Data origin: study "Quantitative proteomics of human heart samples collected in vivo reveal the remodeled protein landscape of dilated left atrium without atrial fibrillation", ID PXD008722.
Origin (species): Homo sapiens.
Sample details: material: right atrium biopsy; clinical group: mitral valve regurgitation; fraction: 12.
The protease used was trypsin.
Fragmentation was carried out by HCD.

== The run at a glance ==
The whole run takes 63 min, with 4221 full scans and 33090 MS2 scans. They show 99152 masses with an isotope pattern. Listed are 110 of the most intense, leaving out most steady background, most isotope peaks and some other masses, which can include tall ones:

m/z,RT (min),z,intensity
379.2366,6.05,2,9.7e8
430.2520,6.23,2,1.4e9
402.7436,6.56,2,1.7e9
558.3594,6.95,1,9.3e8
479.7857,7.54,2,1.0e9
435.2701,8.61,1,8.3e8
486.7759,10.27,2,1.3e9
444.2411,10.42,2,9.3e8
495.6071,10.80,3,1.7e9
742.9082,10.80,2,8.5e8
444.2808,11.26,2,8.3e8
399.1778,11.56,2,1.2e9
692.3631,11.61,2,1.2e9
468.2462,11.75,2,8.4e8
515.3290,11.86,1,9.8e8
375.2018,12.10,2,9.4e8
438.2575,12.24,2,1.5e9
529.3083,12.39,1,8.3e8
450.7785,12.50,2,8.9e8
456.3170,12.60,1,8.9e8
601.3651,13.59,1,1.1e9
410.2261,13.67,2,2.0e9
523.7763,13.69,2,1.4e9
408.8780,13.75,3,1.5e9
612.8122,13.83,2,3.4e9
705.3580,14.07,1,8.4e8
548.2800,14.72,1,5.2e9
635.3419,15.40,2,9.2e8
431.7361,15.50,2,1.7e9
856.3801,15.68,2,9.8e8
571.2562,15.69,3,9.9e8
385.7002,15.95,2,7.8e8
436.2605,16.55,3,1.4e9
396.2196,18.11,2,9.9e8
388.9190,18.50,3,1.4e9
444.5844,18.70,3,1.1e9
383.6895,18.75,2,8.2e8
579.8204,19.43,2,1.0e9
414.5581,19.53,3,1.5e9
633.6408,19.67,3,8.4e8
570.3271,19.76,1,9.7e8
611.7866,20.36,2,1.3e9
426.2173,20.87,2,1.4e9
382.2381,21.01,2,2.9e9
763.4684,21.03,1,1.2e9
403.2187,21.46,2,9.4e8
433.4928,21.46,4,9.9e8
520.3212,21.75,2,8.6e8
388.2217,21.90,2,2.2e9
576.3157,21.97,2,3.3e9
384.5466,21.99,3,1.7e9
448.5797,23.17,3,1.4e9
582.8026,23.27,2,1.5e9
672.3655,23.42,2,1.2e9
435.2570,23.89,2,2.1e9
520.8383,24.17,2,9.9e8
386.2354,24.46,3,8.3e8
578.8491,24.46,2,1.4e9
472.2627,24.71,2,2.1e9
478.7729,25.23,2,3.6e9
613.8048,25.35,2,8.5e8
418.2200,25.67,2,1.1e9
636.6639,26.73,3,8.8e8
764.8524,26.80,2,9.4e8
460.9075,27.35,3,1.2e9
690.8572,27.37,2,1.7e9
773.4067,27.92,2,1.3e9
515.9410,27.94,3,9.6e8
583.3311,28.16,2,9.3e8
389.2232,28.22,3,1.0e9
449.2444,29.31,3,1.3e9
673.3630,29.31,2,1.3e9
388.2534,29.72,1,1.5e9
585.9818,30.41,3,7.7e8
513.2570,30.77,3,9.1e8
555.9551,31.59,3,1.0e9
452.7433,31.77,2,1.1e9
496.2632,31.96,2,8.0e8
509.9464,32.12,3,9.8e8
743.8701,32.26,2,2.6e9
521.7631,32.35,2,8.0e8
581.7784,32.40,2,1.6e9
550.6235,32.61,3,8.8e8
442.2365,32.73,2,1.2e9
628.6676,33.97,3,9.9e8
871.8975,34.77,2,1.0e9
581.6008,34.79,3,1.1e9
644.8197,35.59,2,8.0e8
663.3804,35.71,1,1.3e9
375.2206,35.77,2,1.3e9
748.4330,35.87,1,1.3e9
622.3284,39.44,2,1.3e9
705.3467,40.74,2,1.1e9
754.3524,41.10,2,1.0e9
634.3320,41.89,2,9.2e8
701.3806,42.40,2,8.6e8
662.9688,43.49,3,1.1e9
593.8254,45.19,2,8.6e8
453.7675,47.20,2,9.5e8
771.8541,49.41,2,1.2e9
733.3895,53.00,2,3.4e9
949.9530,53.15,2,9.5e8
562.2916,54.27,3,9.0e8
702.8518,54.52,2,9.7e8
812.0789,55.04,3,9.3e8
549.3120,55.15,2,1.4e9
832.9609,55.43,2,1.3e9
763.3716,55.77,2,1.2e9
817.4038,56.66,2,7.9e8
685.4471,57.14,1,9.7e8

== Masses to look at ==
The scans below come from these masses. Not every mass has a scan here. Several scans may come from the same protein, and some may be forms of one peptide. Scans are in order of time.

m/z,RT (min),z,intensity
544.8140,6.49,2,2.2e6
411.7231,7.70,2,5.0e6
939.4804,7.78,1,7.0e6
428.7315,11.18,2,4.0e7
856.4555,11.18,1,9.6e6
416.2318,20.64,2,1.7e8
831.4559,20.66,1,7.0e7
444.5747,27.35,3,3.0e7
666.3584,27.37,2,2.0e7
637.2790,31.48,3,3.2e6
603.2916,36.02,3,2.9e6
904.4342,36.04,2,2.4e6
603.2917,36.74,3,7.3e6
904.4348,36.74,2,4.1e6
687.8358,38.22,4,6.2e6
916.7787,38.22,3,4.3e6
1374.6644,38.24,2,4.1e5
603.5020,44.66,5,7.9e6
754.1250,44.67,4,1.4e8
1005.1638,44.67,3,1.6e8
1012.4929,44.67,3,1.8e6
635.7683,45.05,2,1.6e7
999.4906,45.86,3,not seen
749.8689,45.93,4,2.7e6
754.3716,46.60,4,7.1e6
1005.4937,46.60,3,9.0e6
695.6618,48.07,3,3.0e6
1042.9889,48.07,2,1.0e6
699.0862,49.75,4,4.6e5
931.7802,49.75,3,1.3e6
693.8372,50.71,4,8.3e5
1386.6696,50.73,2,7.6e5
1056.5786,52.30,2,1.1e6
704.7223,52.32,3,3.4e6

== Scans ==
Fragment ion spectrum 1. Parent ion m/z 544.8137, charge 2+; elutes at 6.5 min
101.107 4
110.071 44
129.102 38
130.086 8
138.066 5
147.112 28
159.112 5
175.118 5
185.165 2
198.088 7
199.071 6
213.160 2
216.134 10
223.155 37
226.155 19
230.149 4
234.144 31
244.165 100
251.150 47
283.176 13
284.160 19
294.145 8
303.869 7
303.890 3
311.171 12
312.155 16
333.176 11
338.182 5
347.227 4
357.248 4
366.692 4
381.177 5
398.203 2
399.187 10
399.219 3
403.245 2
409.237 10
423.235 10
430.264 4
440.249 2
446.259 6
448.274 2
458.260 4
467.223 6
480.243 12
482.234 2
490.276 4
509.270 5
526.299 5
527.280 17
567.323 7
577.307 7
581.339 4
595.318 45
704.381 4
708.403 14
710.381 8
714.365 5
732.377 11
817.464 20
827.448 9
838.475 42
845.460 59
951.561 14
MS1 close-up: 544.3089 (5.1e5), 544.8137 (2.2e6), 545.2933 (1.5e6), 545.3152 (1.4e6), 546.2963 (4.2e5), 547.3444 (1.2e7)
Putative peptide: HLKESHLPK
Certainty: 99%
From: BRO1 domain-containing protein BROX (BROX, Q5VW32)
Identified fragments:
244.165	y2
845.460	b7
251.150	b2
595.318	b5
110.071	imm H
838.475	y7
129.102	y1-H2O
223.155	a2
147.112	y1
817.464	a7
226.155	y2-H2O
951.561	y8
732.377	b6
423.235	b7 2+
827.448	b7-H2O
130.086	y1-NH3
710.381	y6
567.323	a5
577.307	b5-H2O
467.223	int ESHL
338.182	int SHL
714.365	b6-H2O
704.381	a6
357.248	y3
458.260	int LKES
366.692	b6 2+
581.339	y5
101.107	imm K
490.276	b4-H2O
482.234	int KESH

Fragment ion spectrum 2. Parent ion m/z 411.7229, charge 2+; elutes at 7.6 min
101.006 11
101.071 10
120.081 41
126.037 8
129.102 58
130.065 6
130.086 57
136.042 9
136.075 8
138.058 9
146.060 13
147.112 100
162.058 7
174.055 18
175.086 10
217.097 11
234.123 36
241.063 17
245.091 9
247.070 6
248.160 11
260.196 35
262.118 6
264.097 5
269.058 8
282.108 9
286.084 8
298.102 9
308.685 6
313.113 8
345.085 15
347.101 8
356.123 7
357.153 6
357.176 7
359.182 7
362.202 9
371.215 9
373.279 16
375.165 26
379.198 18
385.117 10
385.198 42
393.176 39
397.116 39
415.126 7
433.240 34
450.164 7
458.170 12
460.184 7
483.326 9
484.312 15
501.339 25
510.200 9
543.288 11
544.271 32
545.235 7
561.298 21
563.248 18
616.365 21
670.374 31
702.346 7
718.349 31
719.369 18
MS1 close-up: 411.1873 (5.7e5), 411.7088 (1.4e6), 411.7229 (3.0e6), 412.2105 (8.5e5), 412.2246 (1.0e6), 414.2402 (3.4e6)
Putative peptide: no peptide assigned

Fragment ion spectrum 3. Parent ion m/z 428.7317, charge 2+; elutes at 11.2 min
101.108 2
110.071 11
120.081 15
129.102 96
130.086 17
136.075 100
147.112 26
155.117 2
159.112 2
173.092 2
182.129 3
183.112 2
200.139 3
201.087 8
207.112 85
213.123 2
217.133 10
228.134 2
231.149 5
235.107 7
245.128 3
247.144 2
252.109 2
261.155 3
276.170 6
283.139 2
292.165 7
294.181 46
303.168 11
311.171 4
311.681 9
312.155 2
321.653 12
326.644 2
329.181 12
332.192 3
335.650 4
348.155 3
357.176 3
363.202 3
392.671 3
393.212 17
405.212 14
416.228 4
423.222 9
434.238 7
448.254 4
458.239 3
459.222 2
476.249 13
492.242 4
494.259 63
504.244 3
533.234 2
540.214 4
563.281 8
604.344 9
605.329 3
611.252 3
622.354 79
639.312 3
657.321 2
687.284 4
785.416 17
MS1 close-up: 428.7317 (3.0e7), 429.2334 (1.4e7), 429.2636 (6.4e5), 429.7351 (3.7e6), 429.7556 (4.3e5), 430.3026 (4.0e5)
Putative peptide: AYKAEFK
Certainty: 99%
From: Annexin A11 (ANXA11, P50995)
Identified fragments:
136.075	imm Y
129.102	y1-H2O
207.112	a2
622.354	y5
494.259	y4
294.181	y2
147.112	y1
130.086	y1-NH3
785.416	y6
393.212	y6 2+
120.081	imm F
405.212	y3-H2O
476.249	y4-H2O
329.181	int KAE
303.168	y5-NH3 2+
423.222	y3
311.681	y5 2+
604.344	y5-H2O
201.087	int AE
563.281	b5
235.107	b2
292.165	int YK
434.238	b4
276.170	y2-H2O
311.171	int KAE-H2O
416.228	b4-H2O
492.242	int YKAE
348.155	int AEF
200.139	int KA
363.202	b3
605.329	y5-NH3
173.092	int AE-CO
101.108	imm K

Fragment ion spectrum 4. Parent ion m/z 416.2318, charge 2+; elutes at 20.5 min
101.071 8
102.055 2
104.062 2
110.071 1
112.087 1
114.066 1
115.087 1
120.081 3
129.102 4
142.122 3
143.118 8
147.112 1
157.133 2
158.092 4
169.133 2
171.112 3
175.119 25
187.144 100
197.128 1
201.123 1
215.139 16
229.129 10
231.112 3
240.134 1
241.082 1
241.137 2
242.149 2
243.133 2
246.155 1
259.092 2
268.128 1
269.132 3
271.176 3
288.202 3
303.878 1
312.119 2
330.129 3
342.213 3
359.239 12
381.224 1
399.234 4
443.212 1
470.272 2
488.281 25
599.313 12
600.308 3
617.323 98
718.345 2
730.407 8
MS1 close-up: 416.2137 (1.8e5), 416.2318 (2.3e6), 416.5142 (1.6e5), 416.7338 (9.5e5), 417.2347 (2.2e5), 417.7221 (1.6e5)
Putative peptide: TLEEAIR
Certainty: 95%
From: Annexin A11 (ANXA11, P50995) (or a close relative)
Identified fragments:
187.144	a2
617.323	y5
488.281	y4
175.119	y1
215.139	b2
359.239	y3
599.313	y5-H2O
730.407	y6
158.092	y1-NH3
271.176	y2-NH3
288.202	y2
330.129	int EEA
342.213	y3-NH3
470.272	y4-H2O
243.133	int LE
312.119	int EEA-H2O
102.055	imm E
259.092	int EE
112.087	imm R-NH3
241.082	int EE-H2O
197.128	b2-H2O
443.212	int LEEA

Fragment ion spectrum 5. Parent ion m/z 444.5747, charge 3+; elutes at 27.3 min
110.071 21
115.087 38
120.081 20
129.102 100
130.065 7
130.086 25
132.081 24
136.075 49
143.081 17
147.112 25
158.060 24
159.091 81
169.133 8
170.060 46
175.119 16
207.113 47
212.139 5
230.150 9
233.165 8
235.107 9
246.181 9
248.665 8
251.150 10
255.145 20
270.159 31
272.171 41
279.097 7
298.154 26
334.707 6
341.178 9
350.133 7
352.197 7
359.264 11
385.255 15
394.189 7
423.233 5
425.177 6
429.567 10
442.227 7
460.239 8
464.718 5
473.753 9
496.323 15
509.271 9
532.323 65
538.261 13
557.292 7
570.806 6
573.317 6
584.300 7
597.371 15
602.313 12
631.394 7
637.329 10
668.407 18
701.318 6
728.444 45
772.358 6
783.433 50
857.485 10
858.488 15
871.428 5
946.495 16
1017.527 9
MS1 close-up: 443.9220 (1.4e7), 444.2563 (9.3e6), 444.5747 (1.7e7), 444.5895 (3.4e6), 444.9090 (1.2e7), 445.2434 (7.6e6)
Putative peptide: WKAYDATHLVK
Certainty: 99%
From: S-formylglutathione hydrolase (ESD, P10768)
Identified fragments:
129.102	y1-H2O
159.091	imm W
783.433	y7
136.075	imm Y
298.154	b2-NH3
130.086	y1-NH3
147.112	y1
110.071	imm H
668.407	y6
946.495	y8
496.323	y4
597.371	y5
359.264	y3
246.181	y2
509.271	y9 2+
473.753	y8 2+
1017.527	y9
248.665	y4 2+
352.197	int THL
350.133	int AYD
584.300	b10-H2O 2+
573.317	y10 2+
334.707	y6 2+
425.177	int DATH
423.233	int ATHL

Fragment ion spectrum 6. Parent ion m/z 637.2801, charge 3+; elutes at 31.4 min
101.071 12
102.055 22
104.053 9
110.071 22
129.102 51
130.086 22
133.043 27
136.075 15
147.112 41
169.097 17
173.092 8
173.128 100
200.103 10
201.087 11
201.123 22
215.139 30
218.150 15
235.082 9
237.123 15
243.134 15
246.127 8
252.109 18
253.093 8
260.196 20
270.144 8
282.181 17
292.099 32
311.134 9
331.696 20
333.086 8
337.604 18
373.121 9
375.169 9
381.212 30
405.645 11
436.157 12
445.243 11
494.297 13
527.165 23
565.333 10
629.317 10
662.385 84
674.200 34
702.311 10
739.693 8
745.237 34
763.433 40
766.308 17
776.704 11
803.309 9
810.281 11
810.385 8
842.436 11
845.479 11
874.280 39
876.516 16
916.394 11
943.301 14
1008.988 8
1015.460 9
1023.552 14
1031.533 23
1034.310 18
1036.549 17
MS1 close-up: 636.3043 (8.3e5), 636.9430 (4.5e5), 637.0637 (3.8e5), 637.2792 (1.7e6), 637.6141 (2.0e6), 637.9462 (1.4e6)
Putative peptide: HNN[+0.9840]C[+57.0215]M[+15.9949]AEC[+57.0215]LTPAIYAK
Certainty: 75%
Not ruled out: HN[+0.9840]NC[+57.0215]M[+15.9949]AEC[+57.0215]LTPAIYAK, 25%
From: Creatine kinase S-type, mitochondrial (CKMT2, P17540)
Identified fragments (first sequence):
662.385	y6
129.102	y1-H2O
147.112	y1
763.433	y7
874.280	b7
745.237	b6
674.200	b5
381.212	y3
215.139	int LT
133.043	imm C(cam)
527.165	b4
201.123	y2-NH3
110.071	imm H
102.055	imm E
130.086	y1-NH3
331.696	y6 2+
1034.310	b8
337.604	b5 2+
252.109	b2
1036.549	y9
169.097	int PA
282.181	int PAI
876.516	y8
136.075	imm Y
218.150	y2
494.297	y4
810.281	b7-CH4SO
445.243	int PAIY
201.087	int AE
565.333	y5
104.053	imm M
373.121	b6 2+
375.169	int C[+57.0215]LT
235.082	b2-NH3
173.092	int AE-CO
270.144	int TPA

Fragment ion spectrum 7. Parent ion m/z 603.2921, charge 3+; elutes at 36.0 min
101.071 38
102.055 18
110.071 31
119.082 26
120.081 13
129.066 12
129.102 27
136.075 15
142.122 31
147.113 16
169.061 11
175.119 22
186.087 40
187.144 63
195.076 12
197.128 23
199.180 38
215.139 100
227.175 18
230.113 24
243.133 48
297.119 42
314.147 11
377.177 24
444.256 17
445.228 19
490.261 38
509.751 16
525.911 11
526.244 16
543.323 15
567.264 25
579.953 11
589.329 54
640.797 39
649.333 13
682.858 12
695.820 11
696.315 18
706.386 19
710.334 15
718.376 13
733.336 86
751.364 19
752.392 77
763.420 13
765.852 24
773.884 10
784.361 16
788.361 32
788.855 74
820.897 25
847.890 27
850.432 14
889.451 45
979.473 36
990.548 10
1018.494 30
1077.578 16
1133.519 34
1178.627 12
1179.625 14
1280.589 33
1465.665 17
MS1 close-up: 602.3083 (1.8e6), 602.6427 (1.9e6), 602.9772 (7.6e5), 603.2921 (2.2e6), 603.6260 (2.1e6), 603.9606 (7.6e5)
Putative peptide: ITQGQFDEHYVLS[+27.9949]SR
Certainty: 45%
Not ruled out: ITQGQFDEHYVLSS[+27.9949]R, 45%
From: Creatine kinase S-type, mitochondrial (CKMT2, P17540)
Identified fragments (first sequence):
215.139	b2
733.336	y12 2+
752.392	y6
788.855	y13-NH3 2+
187.144	a2
589.329	y5
889.451	y7
186.087	int QG
640.797	y10 2+
101.071	imm Q
490.261	y4
1133.519	y9
1280.589	y10
788.361	y13-H2O 2+
110.071	imm H
1018.494	y8
847.890	y14 2+
567.264	y9 2+
230.113	int TQ
377.177	y3
197.128	b2-H2O
175.119	y1
445.228	y7 2+
102.055	imm E
696.315	y11-NH3 2+
1465.665	y12
509.751	y8 2+
136.075	imm Y
120.081	imm F
695.820	y11-H2O 2+
314.147	int QGQ

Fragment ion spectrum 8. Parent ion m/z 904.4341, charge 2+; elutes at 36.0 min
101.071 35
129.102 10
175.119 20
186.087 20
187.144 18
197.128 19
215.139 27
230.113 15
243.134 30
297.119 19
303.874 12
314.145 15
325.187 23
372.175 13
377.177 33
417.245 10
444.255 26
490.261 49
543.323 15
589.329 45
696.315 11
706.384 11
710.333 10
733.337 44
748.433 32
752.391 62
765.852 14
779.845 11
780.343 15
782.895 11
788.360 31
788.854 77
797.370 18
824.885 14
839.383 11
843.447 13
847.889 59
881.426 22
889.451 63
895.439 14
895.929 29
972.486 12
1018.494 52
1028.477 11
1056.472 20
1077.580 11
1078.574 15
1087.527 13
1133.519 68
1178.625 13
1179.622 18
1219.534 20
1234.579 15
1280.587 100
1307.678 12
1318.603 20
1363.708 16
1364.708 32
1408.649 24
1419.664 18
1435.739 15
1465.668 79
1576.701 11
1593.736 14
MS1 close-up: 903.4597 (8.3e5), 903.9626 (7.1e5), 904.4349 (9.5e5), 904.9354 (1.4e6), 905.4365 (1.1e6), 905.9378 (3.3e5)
Putative peptide: ITQGQFDEHYVLS[+27.9949]SR
Certainty: 45%
Not ruled out: ITQGQFDEHYVLSS[+27.9949]R, 45%
From: Creatine kinase S-type, mitochondrial (CKMT2, P17540)
Identified fragments (first sequence):
1280.587	y10
1465.668	y12
788.854	y13-NH3 2+
1133.519	y9
889.451	y7
752.391	y6
847.889	y14 2+
1018.494	y8
490.261	y4
589.329	y5
733.337	y12 2+
101.071	imm Q
377.177	y3
788.360	y13-H2O 2+
215.139	b2
1408.649	y11
325.187	b3-H2O
1318.603	b11
1219.534	b10
1056.472	b9
175.119	y1
186.087	int QG
197.128	b2-H2O
187.144	a2
797.370	y13 2+
314.145	int QGQ
230.113	int TQ
1593.736	y13
839.383	y14-NH3 2+
1576.701	y13-NH3
696.315	y11-NH3 2+
1028.477	a9

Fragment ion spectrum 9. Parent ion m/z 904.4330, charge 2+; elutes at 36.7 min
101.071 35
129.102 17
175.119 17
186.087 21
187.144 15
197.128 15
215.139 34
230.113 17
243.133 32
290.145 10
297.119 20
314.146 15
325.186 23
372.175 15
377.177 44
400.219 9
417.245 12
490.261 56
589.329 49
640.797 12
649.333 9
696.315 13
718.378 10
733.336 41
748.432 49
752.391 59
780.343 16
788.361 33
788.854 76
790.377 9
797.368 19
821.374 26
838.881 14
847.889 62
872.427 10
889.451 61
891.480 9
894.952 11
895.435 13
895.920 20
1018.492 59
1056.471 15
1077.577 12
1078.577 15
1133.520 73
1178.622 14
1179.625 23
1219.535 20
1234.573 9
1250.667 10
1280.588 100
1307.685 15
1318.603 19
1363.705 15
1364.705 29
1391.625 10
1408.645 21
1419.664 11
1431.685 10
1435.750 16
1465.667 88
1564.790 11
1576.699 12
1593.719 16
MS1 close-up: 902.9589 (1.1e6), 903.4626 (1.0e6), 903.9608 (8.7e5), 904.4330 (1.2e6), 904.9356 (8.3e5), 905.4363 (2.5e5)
Putative peptide: ITQGQFDEHYVLSS[+27.9949]R
Certainty: 80%
Not ruled out: ITQGQFDEHYVLS[+27.9949]SR, 5%
From: Creatine kinase S-type, mitochondrial (CKMT2, P17540)
Identified fragments (first sequence):
1280.588	y10
1465.667	y12
788.854	y13-NH3 2+
1133.520	y9
847.889	y14 2+
889.451	y7
1018.492	y8
752.391	y6
490.261	y4
589.329	y5
377.177	y3
733.336	y12 2+
101.071	imm Q
215.139	b2
788.361	y13-H2O 2+
325.186	b3-H2O
186.087	int QG
1408.645	y11
1219.535	b10
895.920	p-NH3 2+
1318.603	b11
797.368	y13 2+
230.113	int TQ
175.119	y1
1593.719	y13
1056.471	b9
197.128	b2-H2O
187.144	a2
314.146	int QGQ
838.881	y14-H2O 2+
696.315	y11-NH3 2+
1576.699	y13-NH3
640.797	y10 2+
1431.685	b12
290.145	y2
1391.625	y11-NH3
872.427	y7-NH3
790.377	b7
400.219	b4

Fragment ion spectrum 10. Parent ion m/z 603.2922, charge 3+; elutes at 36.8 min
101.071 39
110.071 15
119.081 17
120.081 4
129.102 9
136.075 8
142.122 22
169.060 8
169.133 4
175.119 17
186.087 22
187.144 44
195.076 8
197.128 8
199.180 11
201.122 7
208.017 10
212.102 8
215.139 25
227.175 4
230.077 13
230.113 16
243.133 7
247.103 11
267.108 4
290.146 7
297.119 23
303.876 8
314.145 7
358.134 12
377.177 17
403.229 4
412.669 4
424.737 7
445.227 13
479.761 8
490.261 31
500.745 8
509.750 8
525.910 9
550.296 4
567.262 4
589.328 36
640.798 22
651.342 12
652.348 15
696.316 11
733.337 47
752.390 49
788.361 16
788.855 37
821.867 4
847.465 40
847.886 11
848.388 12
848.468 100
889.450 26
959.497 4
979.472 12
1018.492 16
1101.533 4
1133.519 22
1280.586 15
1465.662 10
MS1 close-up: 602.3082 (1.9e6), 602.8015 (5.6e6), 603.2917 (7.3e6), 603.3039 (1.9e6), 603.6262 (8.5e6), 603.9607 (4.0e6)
Putative peptide: ITQGQFDEHYVLSS[+27.9949]R
Certainty: 85%
Not ruled out: ITQGQFDEHYVLS[+27.9949]SR, 5%
From: Creatine kinase S-type, mitochondrial (CKMT2, P17540)
Identified fragments (first sequence):
752.390	y6
733.337	y12 2+
187.144	a2
101.071	imm Q
788.855	y13-NH3 2+
589.328	y5
490.261	y4
889.450	y7
215.139	b2
186.087	int QG
640.798	y10 2+
1133.519	y9
377.177	y3
175.119	y1
230.113	int TQ
1018.492	y8
788.361	y13-H2O 2+
110.071	imm H
1280.586	y10
445.227	y7 2+
848.388	y14 2+ isotope
696.316	y11-NH3 2+
847.886	y14 2+
1465.662	y12
500.745	y8-H2O 2+
509.750	y8 2+
197.128	b2-H2O
136.075	imm Y
212.102	int TQ-H2O
314.145	int QGQ
201.122	int LS
290.146	y2
120.081	imm F
567.262	y9 2+
267.108	int EH

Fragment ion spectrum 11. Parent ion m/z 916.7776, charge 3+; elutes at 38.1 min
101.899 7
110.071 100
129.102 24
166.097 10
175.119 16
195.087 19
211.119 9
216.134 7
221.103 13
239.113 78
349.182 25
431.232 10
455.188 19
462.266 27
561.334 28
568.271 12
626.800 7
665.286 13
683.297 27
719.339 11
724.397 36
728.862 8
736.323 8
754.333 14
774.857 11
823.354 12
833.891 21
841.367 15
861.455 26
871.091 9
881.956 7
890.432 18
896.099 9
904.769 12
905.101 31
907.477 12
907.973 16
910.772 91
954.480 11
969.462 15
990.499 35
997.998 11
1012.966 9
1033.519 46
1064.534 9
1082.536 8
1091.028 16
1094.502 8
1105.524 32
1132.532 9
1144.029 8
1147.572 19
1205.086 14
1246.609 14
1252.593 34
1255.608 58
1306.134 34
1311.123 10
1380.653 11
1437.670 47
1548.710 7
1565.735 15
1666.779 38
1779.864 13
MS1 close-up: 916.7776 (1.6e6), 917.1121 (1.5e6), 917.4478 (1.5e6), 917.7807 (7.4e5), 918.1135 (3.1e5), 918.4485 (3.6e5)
Putative peptide: HTTDLDASKITQGQFDEHYVLSSR
Certainty: 99%
From: Creatine kinase S-type, mitochondrial (CKMT2, P17540)
Identified fragments:
110.071	imm H
910.772	p-H2O 3+
239.113	b2
1255.608	y22 2+
1437.670	y12
1033.519	y18 2+
1666.779	y14
724.397	y6
990.499	y8
1252.593	y10
1306.134	y23 2+
1105.524	y9
561.334	y5
683.297	b6
462.266	y4
861.455	y7
349.182	y3
833.891	y14 2+
1147.572	y20 2+
455.188	b4
890.432	y15 2+
175.119	y1
1091.028	y19 2+
1565.735	y13
969.462	b9
841.367	b8
754.333	b7
1205.086	y21 2+
1246.609	y22-H2O 2+
221.103	b2-H2O
1779.864	y15
665.286	b6-H2O
568.271	b5
823.354	b8-H2O
719.339	y12 2+
997.998	y17 2+
954.480	y16 2+
1380.653	y11
774.857	y13-NH3 2+
431.232	y7 2+
1064.534	b10-H2O
1012.966	b18 2+
211.119	a2
871.091	y23 3+
736.323	b7-H2O
1082.536	b10
1144.029	b20 2+
1094.502	b19 2+
216.134	int SK
1548.710	y13-NH3
626.800	y10 2+

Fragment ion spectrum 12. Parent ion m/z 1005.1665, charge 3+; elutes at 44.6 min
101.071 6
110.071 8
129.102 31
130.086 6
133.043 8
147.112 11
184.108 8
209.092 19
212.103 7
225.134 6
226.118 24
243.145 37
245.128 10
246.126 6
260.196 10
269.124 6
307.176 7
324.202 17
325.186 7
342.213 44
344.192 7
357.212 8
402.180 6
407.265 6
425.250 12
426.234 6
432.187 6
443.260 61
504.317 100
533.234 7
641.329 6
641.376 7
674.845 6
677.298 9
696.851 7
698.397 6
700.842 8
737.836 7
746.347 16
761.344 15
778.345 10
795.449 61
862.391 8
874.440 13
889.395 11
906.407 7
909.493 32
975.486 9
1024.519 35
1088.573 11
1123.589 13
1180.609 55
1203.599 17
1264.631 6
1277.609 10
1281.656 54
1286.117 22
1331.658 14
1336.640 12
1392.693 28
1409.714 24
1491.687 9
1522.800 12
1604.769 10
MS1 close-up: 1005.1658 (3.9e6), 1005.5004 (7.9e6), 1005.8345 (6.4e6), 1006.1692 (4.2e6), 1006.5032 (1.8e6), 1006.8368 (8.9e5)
Putative peptide: NKVTPNGYTLDQC[+57.0215]IQTGVDNPGHPFIK
Certainty: 99%
From: Creatine kinase S-type, mitochondrial (CKMT2, P17540)
Identified fragments:
504.317	y4
443.260	b4
795.449	y7
1180.609	y11
1281.656	y12
342.213	b3
243.145	b2
1024.519	y9
909.493	y8
129.102	y1-H2O
1392.693	y13-NH3
226.118	b2-NH3
1409.714	y13
1286.117	y23 2+
324.202	b3-H2O
1203.599	b11
746.347	b13 2+
1331.658	b12
874.440	b8
1123.589	y10
425.250	b4-H2O
1336.640	y24 2+
1522.800	y14
1088.573	b10
147.112	y1
260.196	y2
245.128	int PF
1277.609	y23-NH3 2+
1604.769	b14
1491.687	b13
975.486	b9
133.043	imm C(cam)
110.071	imm H
184.108	int PN-CO
696.851	y13-NH3 2+
212.103	int PN
325.186	b3-NH3
533.234	int PNGYT
641.376	y5
737.836	b13-NH3 2+
225.134	b2-H2O
698.397	y6
269.124	int PNG
407.265	y3
101.071	imm Q
426.234	b4-NH3
402.180	int QC[+57.0215]I
641.329	y12 2+
1264.631	y12-NH3
130.086	y1-NH3
432.187	int PNGY

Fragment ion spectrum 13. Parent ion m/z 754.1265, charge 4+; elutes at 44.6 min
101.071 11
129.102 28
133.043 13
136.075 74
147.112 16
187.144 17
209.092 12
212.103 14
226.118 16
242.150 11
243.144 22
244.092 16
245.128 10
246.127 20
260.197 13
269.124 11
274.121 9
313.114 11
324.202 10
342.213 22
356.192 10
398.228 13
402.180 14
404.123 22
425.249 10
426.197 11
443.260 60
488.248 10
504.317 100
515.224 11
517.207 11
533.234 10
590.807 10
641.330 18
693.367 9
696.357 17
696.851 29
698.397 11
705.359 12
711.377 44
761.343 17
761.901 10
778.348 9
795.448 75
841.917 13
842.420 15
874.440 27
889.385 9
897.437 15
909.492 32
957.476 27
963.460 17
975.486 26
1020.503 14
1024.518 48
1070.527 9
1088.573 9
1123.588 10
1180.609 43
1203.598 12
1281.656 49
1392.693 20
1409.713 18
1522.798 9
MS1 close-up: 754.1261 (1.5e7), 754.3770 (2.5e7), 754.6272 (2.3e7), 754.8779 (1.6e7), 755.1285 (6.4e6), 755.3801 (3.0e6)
The same neutral mass as scan 12, at another charge and at about the same time. The peaks in common include scan 12's y8, y9, y10, y11, y12, y12 2+, y13 and y14.
Putative peptide: NKVTPNGYTLDQC[+57.0215]IQTGVDNPGHPFIK
Certainty: 99%
From: Creatine kinase S-type, mitochondrial (CKMT2, P17540)
Identified fragments:
504.317	y4
795.448	y7
136.075	imm Y
443.260	b4
1281.656	y12
1024.518	y9
711.377	b7
1180.609	y11
909.492	y8
696.851	y13-NH3 2+
129.102	y1-H2O
957.476	b9-H2O
874.440	b8
975.486	b9
243.144	b2
342.213	b3
404.123	int DQC[+57.0215]
1392.693	y13-NH3
246.127	int C[+57.0215]I-CO
1409.713	y13
641.330	y12 2+
963.460	y17 2+
696.357	y13-H2O 2+
244.092	int DQ
226.118	b2-NH3
147.112	y1
842.420	y15 2+ isotope
897.437	y16-NH3 2+
402.180	int QC[+57.0215]I
212.103	int PN
398.228	y7 2+
841.917	y15 2+
133.043	imm C(cam)
260.197	y2
1203.598	b11
705.359	y13 2+
101.071	imm Q
242.150	int IQ
517.207	int LDQC[+57.0215]
426.197	int VDNP
269.124	int PNG
698.397	y6
356.192	b7 2+
590.807	y11 2+
1123.588	y10
533.234	int PNGYT
245.128	int PF
488.248	b9 2+
761.901	y14 2+
324.202	b3-H2O
425.249	b4-H2O
693.367	b7-H2O
1070.527	y19 2+
1522.798	y14
1088.573	b10
274.121	int C[+57.0215]I

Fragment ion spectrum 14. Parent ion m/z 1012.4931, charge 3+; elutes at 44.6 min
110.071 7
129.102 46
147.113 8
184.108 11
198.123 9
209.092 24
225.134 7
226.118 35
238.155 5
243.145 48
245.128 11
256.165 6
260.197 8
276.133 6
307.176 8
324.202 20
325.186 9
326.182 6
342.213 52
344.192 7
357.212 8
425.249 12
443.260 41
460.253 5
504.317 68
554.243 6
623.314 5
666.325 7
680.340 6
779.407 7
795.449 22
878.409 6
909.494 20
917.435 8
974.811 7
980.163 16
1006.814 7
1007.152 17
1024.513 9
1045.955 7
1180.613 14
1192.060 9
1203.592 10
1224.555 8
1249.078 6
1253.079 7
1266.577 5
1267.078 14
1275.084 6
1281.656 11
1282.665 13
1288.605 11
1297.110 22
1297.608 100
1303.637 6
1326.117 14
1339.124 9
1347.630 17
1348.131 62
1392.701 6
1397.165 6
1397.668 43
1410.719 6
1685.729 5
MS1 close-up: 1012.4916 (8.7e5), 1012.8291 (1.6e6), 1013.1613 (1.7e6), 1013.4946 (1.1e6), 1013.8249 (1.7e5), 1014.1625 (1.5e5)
Putative peptide: NKVTPNGYTLDQC[+57.0215]IQTGVDNPGHPFIK plus a sodium ion in place of a proton (+21.982 Da), site not determined
Certainty: 40%
From: Creatine kinase S-type, mitochondrial (CKMT2, P17540), if the peptide is right
Identified fragments:
504.317	y4
342.213	b3
243.145	b2
129.102	y1-H2O
443.260	b4
226.118	b2-NH3
1297.110	y23 2+
795.449	y7
909.494	y8
324.202	b3-H2O
1347.630	y24 2+
1007.152	p-NH3 3+ isotope
1267.078	b23 2+ isotope
425.249	b4-H2O
245.128	int PF
1288.605	y23-NH3 2+
1203.592	b11
325.186	b3-NH3
1339.124	y24-NH3 2+
260.197	y2
917.435	b16 2+
147.113	y1
110.071	imm H
1006.814	p-NH3 3+
225.134	b2-H2O
1397.165	y25 2+
1303.637	y12
1266.577	b23 2+

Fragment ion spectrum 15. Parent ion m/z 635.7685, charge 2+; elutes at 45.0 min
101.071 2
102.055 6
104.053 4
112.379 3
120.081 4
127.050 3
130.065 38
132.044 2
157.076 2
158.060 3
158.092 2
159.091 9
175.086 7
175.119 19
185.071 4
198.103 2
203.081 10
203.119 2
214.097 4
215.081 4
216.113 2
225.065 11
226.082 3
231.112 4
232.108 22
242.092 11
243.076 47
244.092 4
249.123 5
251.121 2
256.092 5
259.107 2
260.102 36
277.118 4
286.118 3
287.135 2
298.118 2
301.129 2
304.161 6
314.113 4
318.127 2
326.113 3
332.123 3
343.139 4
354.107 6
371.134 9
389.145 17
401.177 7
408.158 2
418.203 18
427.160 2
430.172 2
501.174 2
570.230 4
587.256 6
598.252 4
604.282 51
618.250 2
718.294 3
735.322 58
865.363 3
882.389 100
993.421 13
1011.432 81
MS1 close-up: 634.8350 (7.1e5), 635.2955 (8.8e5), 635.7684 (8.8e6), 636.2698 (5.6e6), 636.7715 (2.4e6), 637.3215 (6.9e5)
Putative peptide: GW[+15.9949]EFMWNER
Certainty: 75%
From: Creatine kinase S-type, mitochondrial (CKMT2, P17540) (or a close relative), if the peptide is right
Identified fragments:
882.389	y6
1011.432	y7
735.322	y5
604.282	y4
260.102	b2
232.108	a2
175.119	y1
418.203	y3
389.145	b3
993.421	y7-H2O
242.092	b2-H2O
371.134	b3-H2O
159.091	imm W
401.177	y3-NH3
102.055	imm E
304.161	y2
587.256	y4-NH3
249.123	int EF-CO
104.053	imm M
244.092	int NE
314.113	int W[+15.9949]E-H2O
598.252	y8-H2O 2+
120.081	imm F
277.118	int EF
865.363	y6-NH3
226.082	int NE-H2O
718.294	y5-NH3
332.123	int W[+15.9949]E
318.127	int MW
158.092	y1-NH3
301.129	int WN
259.107	int EF-H2O
430.172	int WNE
287.135	y2-NH3
408.158	int EFM

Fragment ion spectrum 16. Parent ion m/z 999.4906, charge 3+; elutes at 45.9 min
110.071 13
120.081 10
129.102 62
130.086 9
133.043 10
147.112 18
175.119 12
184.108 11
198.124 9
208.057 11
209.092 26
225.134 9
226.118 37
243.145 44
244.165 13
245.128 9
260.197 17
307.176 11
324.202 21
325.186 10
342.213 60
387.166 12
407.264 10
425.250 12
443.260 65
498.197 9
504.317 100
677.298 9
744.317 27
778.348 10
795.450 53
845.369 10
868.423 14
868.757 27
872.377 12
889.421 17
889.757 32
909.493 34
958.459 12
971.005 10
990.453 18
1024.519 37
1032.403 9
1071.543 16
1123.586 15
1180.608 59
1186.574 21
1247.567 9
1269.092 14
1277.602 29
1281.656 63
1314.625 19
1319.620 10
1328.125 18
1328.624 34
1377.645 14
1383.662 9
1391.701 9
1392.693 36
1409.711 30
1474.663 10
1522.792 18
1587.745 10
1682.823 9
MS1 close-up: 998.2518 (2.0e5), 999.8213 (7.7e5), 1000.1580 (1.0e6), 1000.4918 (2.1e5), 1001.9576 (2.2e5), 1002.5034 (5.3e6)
Against scan 13, this peptide measures about 17.03 Da lighter. Shared peaks include scan 13's y7, y8, y9, y10, y11, y12, y13 and y14. Moved by the same mass: scan 13's b9 to 958.459, b10 to 1071.543, b11 to 1186.574.
Putative peptide: NKVTPN[-17.0265]GYTLDQC[+57.0215]IQTGVDNPGHPFIK
Certainty: 70%
From: Creatine kinase S-type, mitochondrial (CKMT2, P17540), if the peptide is right
Identified fragments:
504.317	y4
443.260	b4
1281.656	y12
129.102	y1-H2O
342.213	b3
1180.608	y11
795.450	y7
243.145	b2
226.118	b2-NH3
1024.519	y9
1392.693	y13-NH3
909.493	y8
1328.624	y24 2+ isotope
1409.711	y13
1277.602	y23 2+
1186.574	b11
324.202	b3-H2O
1314.625	b12
147.112	y1
1522.792	y14
1328.125	y24 2+
260.197	y2
1071.543	b10
1123.586	y10
1269.092	y23-NH3 2+
110.071	imm H
958.459	b9
425.250	b4-H2O
1474.663	b13
1319.620	y24-NH3 2+
133.043	imm C(cam)
120.081	imm F
325.186	b3-NH3
407.264	y3
1587.745	b14
1682.823	y15
130.086	y1-NH3
245.128	int PF
225.134	b2-H2O
1391.701	y13-H2O

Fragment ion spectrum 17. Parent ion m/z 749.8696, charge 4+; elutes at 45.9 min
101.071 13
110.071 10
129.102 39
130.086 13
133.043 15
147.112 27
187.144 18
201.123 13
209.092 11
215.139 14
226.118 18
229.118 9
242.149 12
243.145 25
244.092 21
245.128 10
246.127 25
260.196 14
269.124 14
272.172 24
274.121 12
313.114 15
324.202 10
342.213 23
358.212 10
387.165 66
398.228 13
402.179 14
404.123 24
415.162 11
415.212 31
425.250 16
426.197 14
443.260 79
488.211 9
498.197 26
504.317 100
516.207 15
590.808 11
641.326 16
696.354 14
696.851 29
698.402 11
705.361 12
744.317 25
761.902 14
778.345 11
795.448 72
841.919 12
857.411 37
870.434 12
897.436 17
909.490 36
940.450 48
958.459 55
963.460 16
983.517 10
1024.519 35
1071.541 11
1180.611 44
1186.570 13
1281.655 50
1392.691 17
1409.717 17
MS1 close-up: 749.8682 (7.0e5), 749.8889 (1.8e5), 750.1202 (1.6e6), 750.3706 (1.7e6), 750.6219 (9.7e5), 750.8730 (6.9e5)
Compared with scan 13, the neutral mass is about 17.03 Da lighter. Shared peaks include that scan's y11 2+, y12, y12 2+, y13, y13 2+, y14 2+, y15 2+ and y17 2+. Shifted by that mass: scan 13's b8 to 857.411, b9 to 958.459, b10 to 1071.541, b11 to 1186.570.
Putative peptide: NKVTPN[-17.0265]GYTLDQC[+57.0215]IQTGVDNPGHPFIK
Certainty: 70%
From: Creatine kinase S-type, mitochondrial (CKMT2, P17540), if the peptide is right
Identified fragments:
504.317	y4
443.260	b4
795.448	y7
958.459	b9
1281.655	y12
940.450	b9-H2O
1180.611	y11
129.102	y1-H2O
857.411	b8
909.490	y8
1024.519	y9
696.851	y13-NH3 2+
147.112	y1
246.127	int C[+57.0215]I-CO
243.145	b2
404.123	int DQC[+57.0215]
342.213	b3
244.092	int DQ
187.144	int TL-CO
226.118	b2-NH3
897.436	y16-NH3 2+
1409.717	y13
1392.691	y13-NH3
963.460	y17 2+
425.250	b4-H2O
641.326	y12 2+
133.043	imm C(cam)
516.207	int PN[-17.0265]GYT
269.124	int NPG
761.902	y14 2+
402.179	int QC[+57.0215]I
260.196	y2
426.197	int VDNP
215.139	int TL
696.354	y13-H2O 2+
130.086	y1-NH3
101.071	imm Q
201.123	int VT
1186.570	b11
398.228	y7 2+
274.121	int C[+57.0215]I
841.919	y15 2+
242.149	int IQ
705.361	y13 2+
590.808	y11 2+
698.402	y6
415.162	int PN[-17.0265]GY
1071.541	b10
358.212	int PFI
245.128	int PF
110.071	imm H
324.202	b3-H2O
229.118	int LD

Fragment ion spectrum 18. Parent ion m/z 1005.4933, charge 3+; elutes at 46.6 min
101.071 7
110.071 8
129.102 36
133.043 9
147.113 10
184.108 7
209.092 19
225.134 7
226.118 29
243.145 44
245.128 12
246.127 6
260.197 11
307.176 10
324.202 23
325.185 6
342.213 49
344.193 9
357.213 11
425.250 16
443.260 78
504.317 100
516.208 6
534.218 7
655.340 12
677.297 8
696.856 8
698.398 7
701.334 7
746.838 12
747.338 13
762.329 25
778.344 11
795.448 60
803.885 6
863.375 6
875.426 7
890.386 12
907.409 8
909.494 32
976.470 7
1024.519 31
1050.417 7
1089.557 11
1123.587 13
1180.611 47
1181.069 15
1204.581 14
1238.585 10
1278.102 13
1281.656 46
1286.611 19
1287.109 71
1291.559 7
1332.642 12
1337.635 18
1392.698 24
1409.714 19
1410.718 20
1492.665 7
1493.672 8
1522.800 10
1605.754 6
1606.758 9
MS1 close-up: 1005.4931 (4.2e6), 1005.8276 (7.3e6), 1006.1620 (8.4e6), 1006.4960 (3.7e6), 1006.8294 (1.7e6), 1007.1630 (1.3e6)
Relative to scan 12, the neutral mass is about 0.98 Da heavier. Shared peaks include that scan's y7, y8, y9, y10, y11, y12, y13 and y14. Shifted by that mass: scan 12's b8 to 875.426, b9 to 976.470, b10 to 1089.557, b11 to 1204.581, b12 to 1332.642.
Putative peptide: NKVTPN[+0.9840]GYTLDQC[+57.0215]IQTGVDNPGHPFIK
Certainty: 99%
From: Creatine kinase S-type, mitochondrial (CKMT2, P17540)
Identified fragments:
504.317	y4
443.260	b4
795.448	y7
342.213	b3
1180.611	y11
1281.656	y12
243.145	b2
129.102	y1-H2O
909.494	y8
1024.519	y9
226.118	b2-NH3
1392.698	y13-NH3
324.202	b3-H2O
1410.718	y13 isotope
1286.611	y23 2+
1409.714	y13
425.250	b4-H2O
1204.581	b11
1278.102	y23-NH3 2+
747.338	b13 2+ isotope
1123.587	y10
245.128	int PF
746.838	b13 2+
1332.642	b12
655.340	b6
1089.557	b10
260.197	y2
1522.800	y14
147.113	y1
133.043	imm C(cam)
1606.758	b14 isotope
1493.672	b13 isotope
110.071	imm H
875.426	b8
976.470	b9
698.398	y6
1492.665	b13
101.071	imm Q
534.218	int PN[+0.9840]GYT
225.134	b2-H2O
325.185	b3-NH3
1605.754	b14

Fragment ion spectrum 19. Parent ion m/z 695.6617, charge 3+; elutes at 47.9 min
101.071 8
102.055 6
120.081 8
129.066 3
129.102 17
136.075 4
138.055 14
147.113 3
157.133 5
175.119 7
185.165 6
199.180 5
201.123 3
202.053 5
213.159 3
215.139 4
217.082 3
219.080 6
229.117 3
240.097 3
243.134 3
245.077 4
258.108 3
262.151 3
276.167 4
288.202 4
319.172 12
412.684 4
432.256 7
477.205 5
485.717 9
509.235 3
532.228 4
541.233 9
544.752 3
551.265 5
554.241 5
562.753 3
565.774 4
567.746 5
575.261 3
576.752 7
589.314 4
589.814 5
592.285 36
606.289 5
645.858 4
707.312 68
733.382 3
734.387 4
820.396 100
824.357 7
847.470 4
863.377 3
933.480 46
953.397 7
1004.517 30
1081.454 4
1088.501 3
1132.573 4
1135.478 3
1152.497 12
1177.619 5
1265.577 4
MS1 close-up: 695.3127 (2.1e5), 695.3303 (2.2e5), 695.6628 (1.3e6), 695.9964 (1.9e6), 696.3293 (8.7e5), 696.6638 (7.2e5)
Putative peptide: AM[+15.9949]KGFGTDEQAIIDC[+57.0215]LGSR
Certainty: 99%
From: Annexin A11 (ANXA11, P50995)
Identified fragments:
820.396	y7
707.312	y6
933.480	y8
592.285	y5
1004.517	y9
1152.497	b11
319.172	y3
541.233	b10 2+
120.081	imm F
101.071	imm Q
175.119	y1
824.357	b8
432.256	y4
576.752	b11 2+
953.397	b9
102.055	imm E
219.080	b2
567.746	b11-H2O 2+
551.265	b5
477.205	b9 2+
1081.454	b10
245.077	int DE
412.684	b8 2+
1265.577	b12
532.228	b10-H2O 2+
1132.573	y10
1088.501	b11-CH4SO
240.097	int EQ-H2O
575.261	y5-NH3
217.082	int TD
258.108	int EQ
262.151	y2
229.117	int ID
201.123	int ID-CO
1135.478	b11-NH3

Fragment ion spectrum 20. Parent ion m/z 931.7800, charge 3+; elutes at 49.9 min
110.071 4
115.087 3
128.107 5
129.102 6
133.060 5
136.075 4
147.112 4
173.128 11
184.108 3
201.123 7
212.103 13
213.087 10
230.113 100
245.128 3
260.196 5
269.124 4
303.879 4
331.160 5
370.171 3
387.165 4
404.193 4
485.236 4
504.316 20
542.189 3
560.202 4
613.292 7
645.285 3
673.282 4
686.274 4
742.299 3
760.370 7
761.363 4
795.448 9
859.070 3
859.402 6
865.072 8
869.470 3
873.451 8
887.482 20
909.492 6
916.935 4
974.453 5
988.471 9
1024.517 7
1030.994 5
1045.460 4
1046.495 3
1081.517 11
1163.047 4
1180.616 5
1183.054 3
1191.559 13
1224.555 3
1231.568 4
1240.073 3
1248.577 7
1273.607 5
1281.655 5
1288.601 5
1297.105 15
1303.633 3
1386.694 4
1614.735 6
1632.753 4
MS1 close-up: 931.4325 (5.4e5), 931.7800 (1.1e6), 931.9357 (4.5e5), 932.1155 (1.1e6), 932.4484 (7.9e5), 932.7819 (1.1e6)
Compared with scan 13, the neutral mass is about 220.16 Da lighter. The peaks in common include scan 13's y1, y2, y4, y7, y8, y9, y11 and y12.
Putative peptide: VTPNGYTLDQC[+57.0215]IQTGVDNPGHPFIK + a sodium ion in place of a proton (+21.982 Da) (site open)
Certainty: 90%
From: Creatine kinase S-type, mitochondrial (CKMT2, P17540)
Identified fragments:
504.316	y4
1297.105	y23 2+
1191.559	y21 2+
1081.517	y19 2+
173.128	a2
795.448	y7
865.072	y23 3+
1248.577	y22 2+
1024.517	y9
201.123	b2
909.492	y8
129.102	y1-H2O
1288.601	y23-NH3 2+
1030.994	y18 2+
1281.655	y12
974.453	y17 2+
1180.616	y11
260.196	y2
269.124	int PNG
110.071	imm H
147.112	y1
1163.047	y20 2+
136.075	imm Y
370.171	int TPNG
1240.073	y22-NH3 2+
1183.054	y21-NH3 2+

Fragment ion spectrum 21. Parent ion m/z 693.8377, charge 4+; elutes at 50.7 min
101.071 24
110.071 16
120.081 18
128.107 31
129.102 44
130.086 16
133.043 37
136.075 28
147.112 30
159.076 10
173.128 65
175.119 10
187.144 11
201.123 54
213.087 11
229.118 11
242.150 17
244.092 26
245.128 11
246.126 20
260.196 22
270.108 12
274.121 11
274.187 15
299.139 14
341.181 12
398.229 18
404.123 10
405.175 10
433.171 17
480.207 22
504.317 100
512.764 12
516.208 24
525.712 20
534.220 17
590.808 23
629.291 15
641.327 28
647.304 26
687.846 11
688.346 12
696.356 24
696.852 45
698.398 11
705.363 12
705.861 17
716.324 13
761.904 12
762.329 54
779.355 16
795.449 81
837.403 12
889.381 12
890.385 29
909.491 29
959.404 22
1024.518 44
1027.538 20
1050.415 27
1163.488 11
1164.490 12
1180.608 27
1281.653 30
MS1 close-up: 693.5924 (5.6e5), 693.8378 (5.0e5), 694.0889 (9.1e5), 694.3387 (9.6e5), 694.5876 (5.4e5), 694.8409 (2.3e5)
Relative to scan 18, this peptide measures about 242.14 Da lighter. Recurring here: that scan's y2, y4, y6, y7, y8, y9, y11 and y12. Moved by the same mass: scan 18's b4 to 201.123 (b2 here).
Putative peptide: VTPN[+0.9840]GYTLDQC[+57.0215]IQTGVDNPGHPFIK
Certainty: 90%
From: Creatine kinase S-type, mitochondrial (CKMT2, P17540)
Identified fragments:
504.317	y4
795.449	y7
173.128	a2
201.123	b2
696.852	y13-NH3 2+
129.102	y1-H2O
1024.518	y9
133.043	imm C(cam)
147.112	y1
1281.653	y12
909.491	y8
136.075	imm Y
641.327	y12 2+
1180.608	y11
244.092	int DQ
647.304	int PN[+0.9840]GYTL
696.356	y13-H2O 2+
101.071	imm Q
590.808	y11 2+
260.196	y2
246.126	int C[+57.0215]I-CO
398.229	y7 2+
120.081	imm F
534.220	int PN[+0.9840]GYT
433.171	int PN[+0.9840]GY
242.150	int IQ
705.861	y13 2+ isotope
110.071	imm H
130.086	y1-NH3
716.324	b7-H2O
512.764	y9 2+
705.363	y13 2+
270.108	int PN[+0.9840]G
761.904	y14 2+
245.128	int PF
213.087	int PN[+0.9840]
229.118	int LD
274.121	int C[+57.0215]I
698.398	y6
159.076	int TG
404.123	int DQC[+57.0215]

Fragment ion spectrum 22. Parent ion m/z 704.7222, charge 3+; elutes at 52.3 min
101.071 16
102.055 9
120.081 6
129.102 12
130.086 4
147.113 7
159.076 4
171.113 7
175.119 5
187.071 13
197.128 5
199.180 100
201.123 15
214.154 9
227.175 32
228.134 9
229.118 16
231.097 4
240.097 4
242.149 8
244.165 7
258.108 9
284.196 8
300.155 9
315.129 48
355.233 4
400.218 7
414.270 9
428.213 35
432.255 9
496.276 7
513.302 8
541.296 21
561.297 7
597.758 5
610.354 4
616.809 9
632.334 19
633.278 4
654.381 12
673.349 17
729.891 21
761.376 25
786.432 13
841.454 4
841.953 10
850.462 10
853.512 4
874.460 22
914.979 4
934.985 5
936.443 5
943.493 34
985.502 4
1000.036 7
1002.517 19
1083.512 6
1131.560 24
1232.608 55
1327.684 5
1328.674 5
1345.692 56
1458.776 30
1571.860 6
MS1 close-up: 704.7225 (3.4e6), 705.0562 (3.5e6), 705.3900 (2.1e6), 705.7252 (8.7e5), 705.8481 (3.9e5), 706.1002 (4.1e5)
Putative peptide: LLGEQIILTEQLEAEREK
Certainty: 99%
From: Protein PET117 homolog, mitochondrial (PET117, Q6UWS5)
Identified fragments:
199.180	a2
1345.692	y11
1232.608	y10
315.129	int GEQ
428.213	int LGEQ
943.493	y16 2+
227.175	b2
1458.776	y12
761.376	y6
1131.560	y9
874.460	y7
729.891	y12 2+
541.296	b5
1002.517	y8
632.334	y5
673.349	y11 2+
101.071	imm Q
786.432	y13 2+
187.071	int GE
129.102	y1-H2O
654.381	b6
841.953	y14-NH3 2+
850.462	y14 2+
432.255	y3
616.809	y10 2+
300.155	int LGE
214.154	int QI-CO
102.055	imm E
258.108	int EQ
242.149	int QI
284.196	b3
513.302	a5
561.297	y4
171.113	int LG
1000.036	y17 2+
147.113	y1
1571.860	y13
1328.674	y11-NH3
934.985	y16-NH3 2+
1327.684	y11-H2O
841.454	y14-H2O 2+
159.076	int GE-CO
130.086	y1-NH3
355.233	int QII
240.097	int EQ-H2O
231.097	int TE
914.979	y15 2+

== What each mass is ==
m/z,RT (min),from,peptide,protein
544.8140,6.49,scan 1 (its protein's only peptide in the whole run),HLKESHLPK,BROX (rests on one peptide)
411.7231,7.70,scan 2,unassigned,-
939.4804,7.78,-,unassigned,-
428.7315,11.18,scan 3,AYKAEFK,ANXA11
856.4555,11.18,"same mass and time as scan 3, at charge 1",AYKAEFK,ANXA11
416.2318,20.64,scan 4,TLEEAIR,ANXA11 (or a close relative)
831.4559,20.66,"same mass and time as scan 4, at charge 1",TLEEAIR,ANXA11 (or a close relative)
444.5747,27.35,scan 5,WKAYDATHLVK,ESD
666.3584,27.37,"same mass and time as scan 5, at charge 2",WKAYDATHLVK,ESD
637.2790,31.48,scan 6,HNN[+0.9840]C[+57.0215]M[+15.9949]AEC[+57.0215]LTPAIYAK (site uncertain),CKMT2
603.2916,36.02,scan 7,ITQGQFDEHYVLS[+27.9949]SR (site uncertain),CKMT2
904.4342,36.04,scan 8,ITQGQFDEHYVLS[+27.9949]SR (site uncertain),CKMT2
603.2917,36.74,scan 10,ITQGQFDEHYVLSS[+27.9949]R (site uncertain),CKMT2
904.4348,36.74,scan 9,ITQGQFDEHYVLSS[+27.9949]R (site uncertain),CKMT2
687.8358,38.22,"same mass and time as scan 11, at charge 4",HTTDLDASKITQGQFDEHYVLSSR,CKMT2
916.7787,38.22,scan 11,HTTDLDASKITQGQFDEHYVLSSR,CKMT2
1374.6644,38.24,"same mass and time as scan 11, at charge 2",HTTDLDASKITQGQFDEHYVLSSR,CKMT2
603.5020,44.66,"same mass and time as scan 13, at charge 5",NKVTPNGYTLDQC[+57.0215]IQTGVDNPGHPFIK,CKMT2
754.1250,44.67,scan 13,NKVTPNGYTLDQC[+57.0215]IQTGVDNPGHPFIK,CKMT2
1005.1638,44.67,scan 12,NKVTPNGYTLDQC[+57.0215]IQTGVDNPGHPFIK,CKMT2
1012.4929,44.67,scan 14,"NKVTPNGYTLDQC[+57.0215]IQTGVDNPGHPFIK and a sodium ion in place of a proton (+21.982 Da), position not fixed by the fragments (only a guess)","CKMT2, if the peptide is right"
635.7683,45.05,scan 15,GW[+15.9949]EFMWNER (uncertain),"CKMT2 (or a close relative), if the peptide is right"
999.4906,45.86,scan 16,NKVTPN[-17.0265]GYTLDQC[+57.0215]IQTGVDNPGHPFIK (uncertain),"CKMT2, if the peptide is right"
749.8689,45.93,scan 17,NKVTPN[-17.0265]GYTLDQC[+57.0215]IQTGVDNPGHPFIK (uncertain),"CKMT2, if the peptide is right"
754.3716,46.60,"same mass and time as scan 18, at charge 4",NKVTPN[+0.9840]GYTLDQC[+57.0215]IQTGVDNPGHPFIK,CKMT2
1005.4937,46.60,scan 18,NKVTPN[+0.9840]GYTLDQC[+57.0215]IQTGVDNPGHPFIK,CKMT2
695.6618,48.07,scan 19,AM[+15.9949]KGFGTDEQAIIDC[+57.0215]LGSR,ANXA11
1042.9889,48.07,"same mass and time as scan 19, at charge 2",AM[+15.9949]KGFGTDEQAIIDC[+57.0215]LGSR,ANXA11
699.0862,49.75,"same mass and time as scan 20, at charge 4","VTPNGYTLDQC[+57.0215]IQTGVDNPGHPFIK plus a sodium ion in place of a proton (+21.982 Da), site not determined",CKMT2
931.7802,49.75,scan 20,VTPNGYTLDQC[+57.0215]IQTGVDNPGHPFIK with a sodium ion in place of a proton (+21.982 Da) (unlocalised),CKMT2
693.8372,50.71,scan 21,VTPN[+0.9840]GYTLDQC[+57.0215]IQTGVDNPGHPFIK,CKMT2
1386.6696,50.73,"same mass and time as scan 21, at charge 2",VTPN[+0.9840]GYTLDQC[+57.0215]IQTGVDNPGHPFIK,CKMT2
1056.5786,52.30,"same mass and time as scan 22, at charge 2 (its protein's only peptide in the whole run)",LLGEQIILTEQLEAEREK,PET117 (rests on one peptide)
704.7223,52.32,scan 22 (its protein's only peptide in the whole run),LLGEQIILTEQLEAEREK,PET117 (rests on one peptide)

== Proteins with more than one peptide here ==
- Scans 3, 4 and 19: 3 peptides of Annexin A11 (ANXA11, P50995). These scans cover residues 212-230, 313-319 and 321-327 of its 505 residues. 1 of the peptides could also come from a close relative.
- Scans 6, 7, 8, 9, 10, 11, 12, 13, 18, 20 and 21: 5 peptides of Creatine kinase S-type, mitochondrial (CKMT2, P17540). These scans cover residues 60-75, 78-104 and 141-164 of its 419 residues. Scans 14, 15, 16 and 17 may belong here too.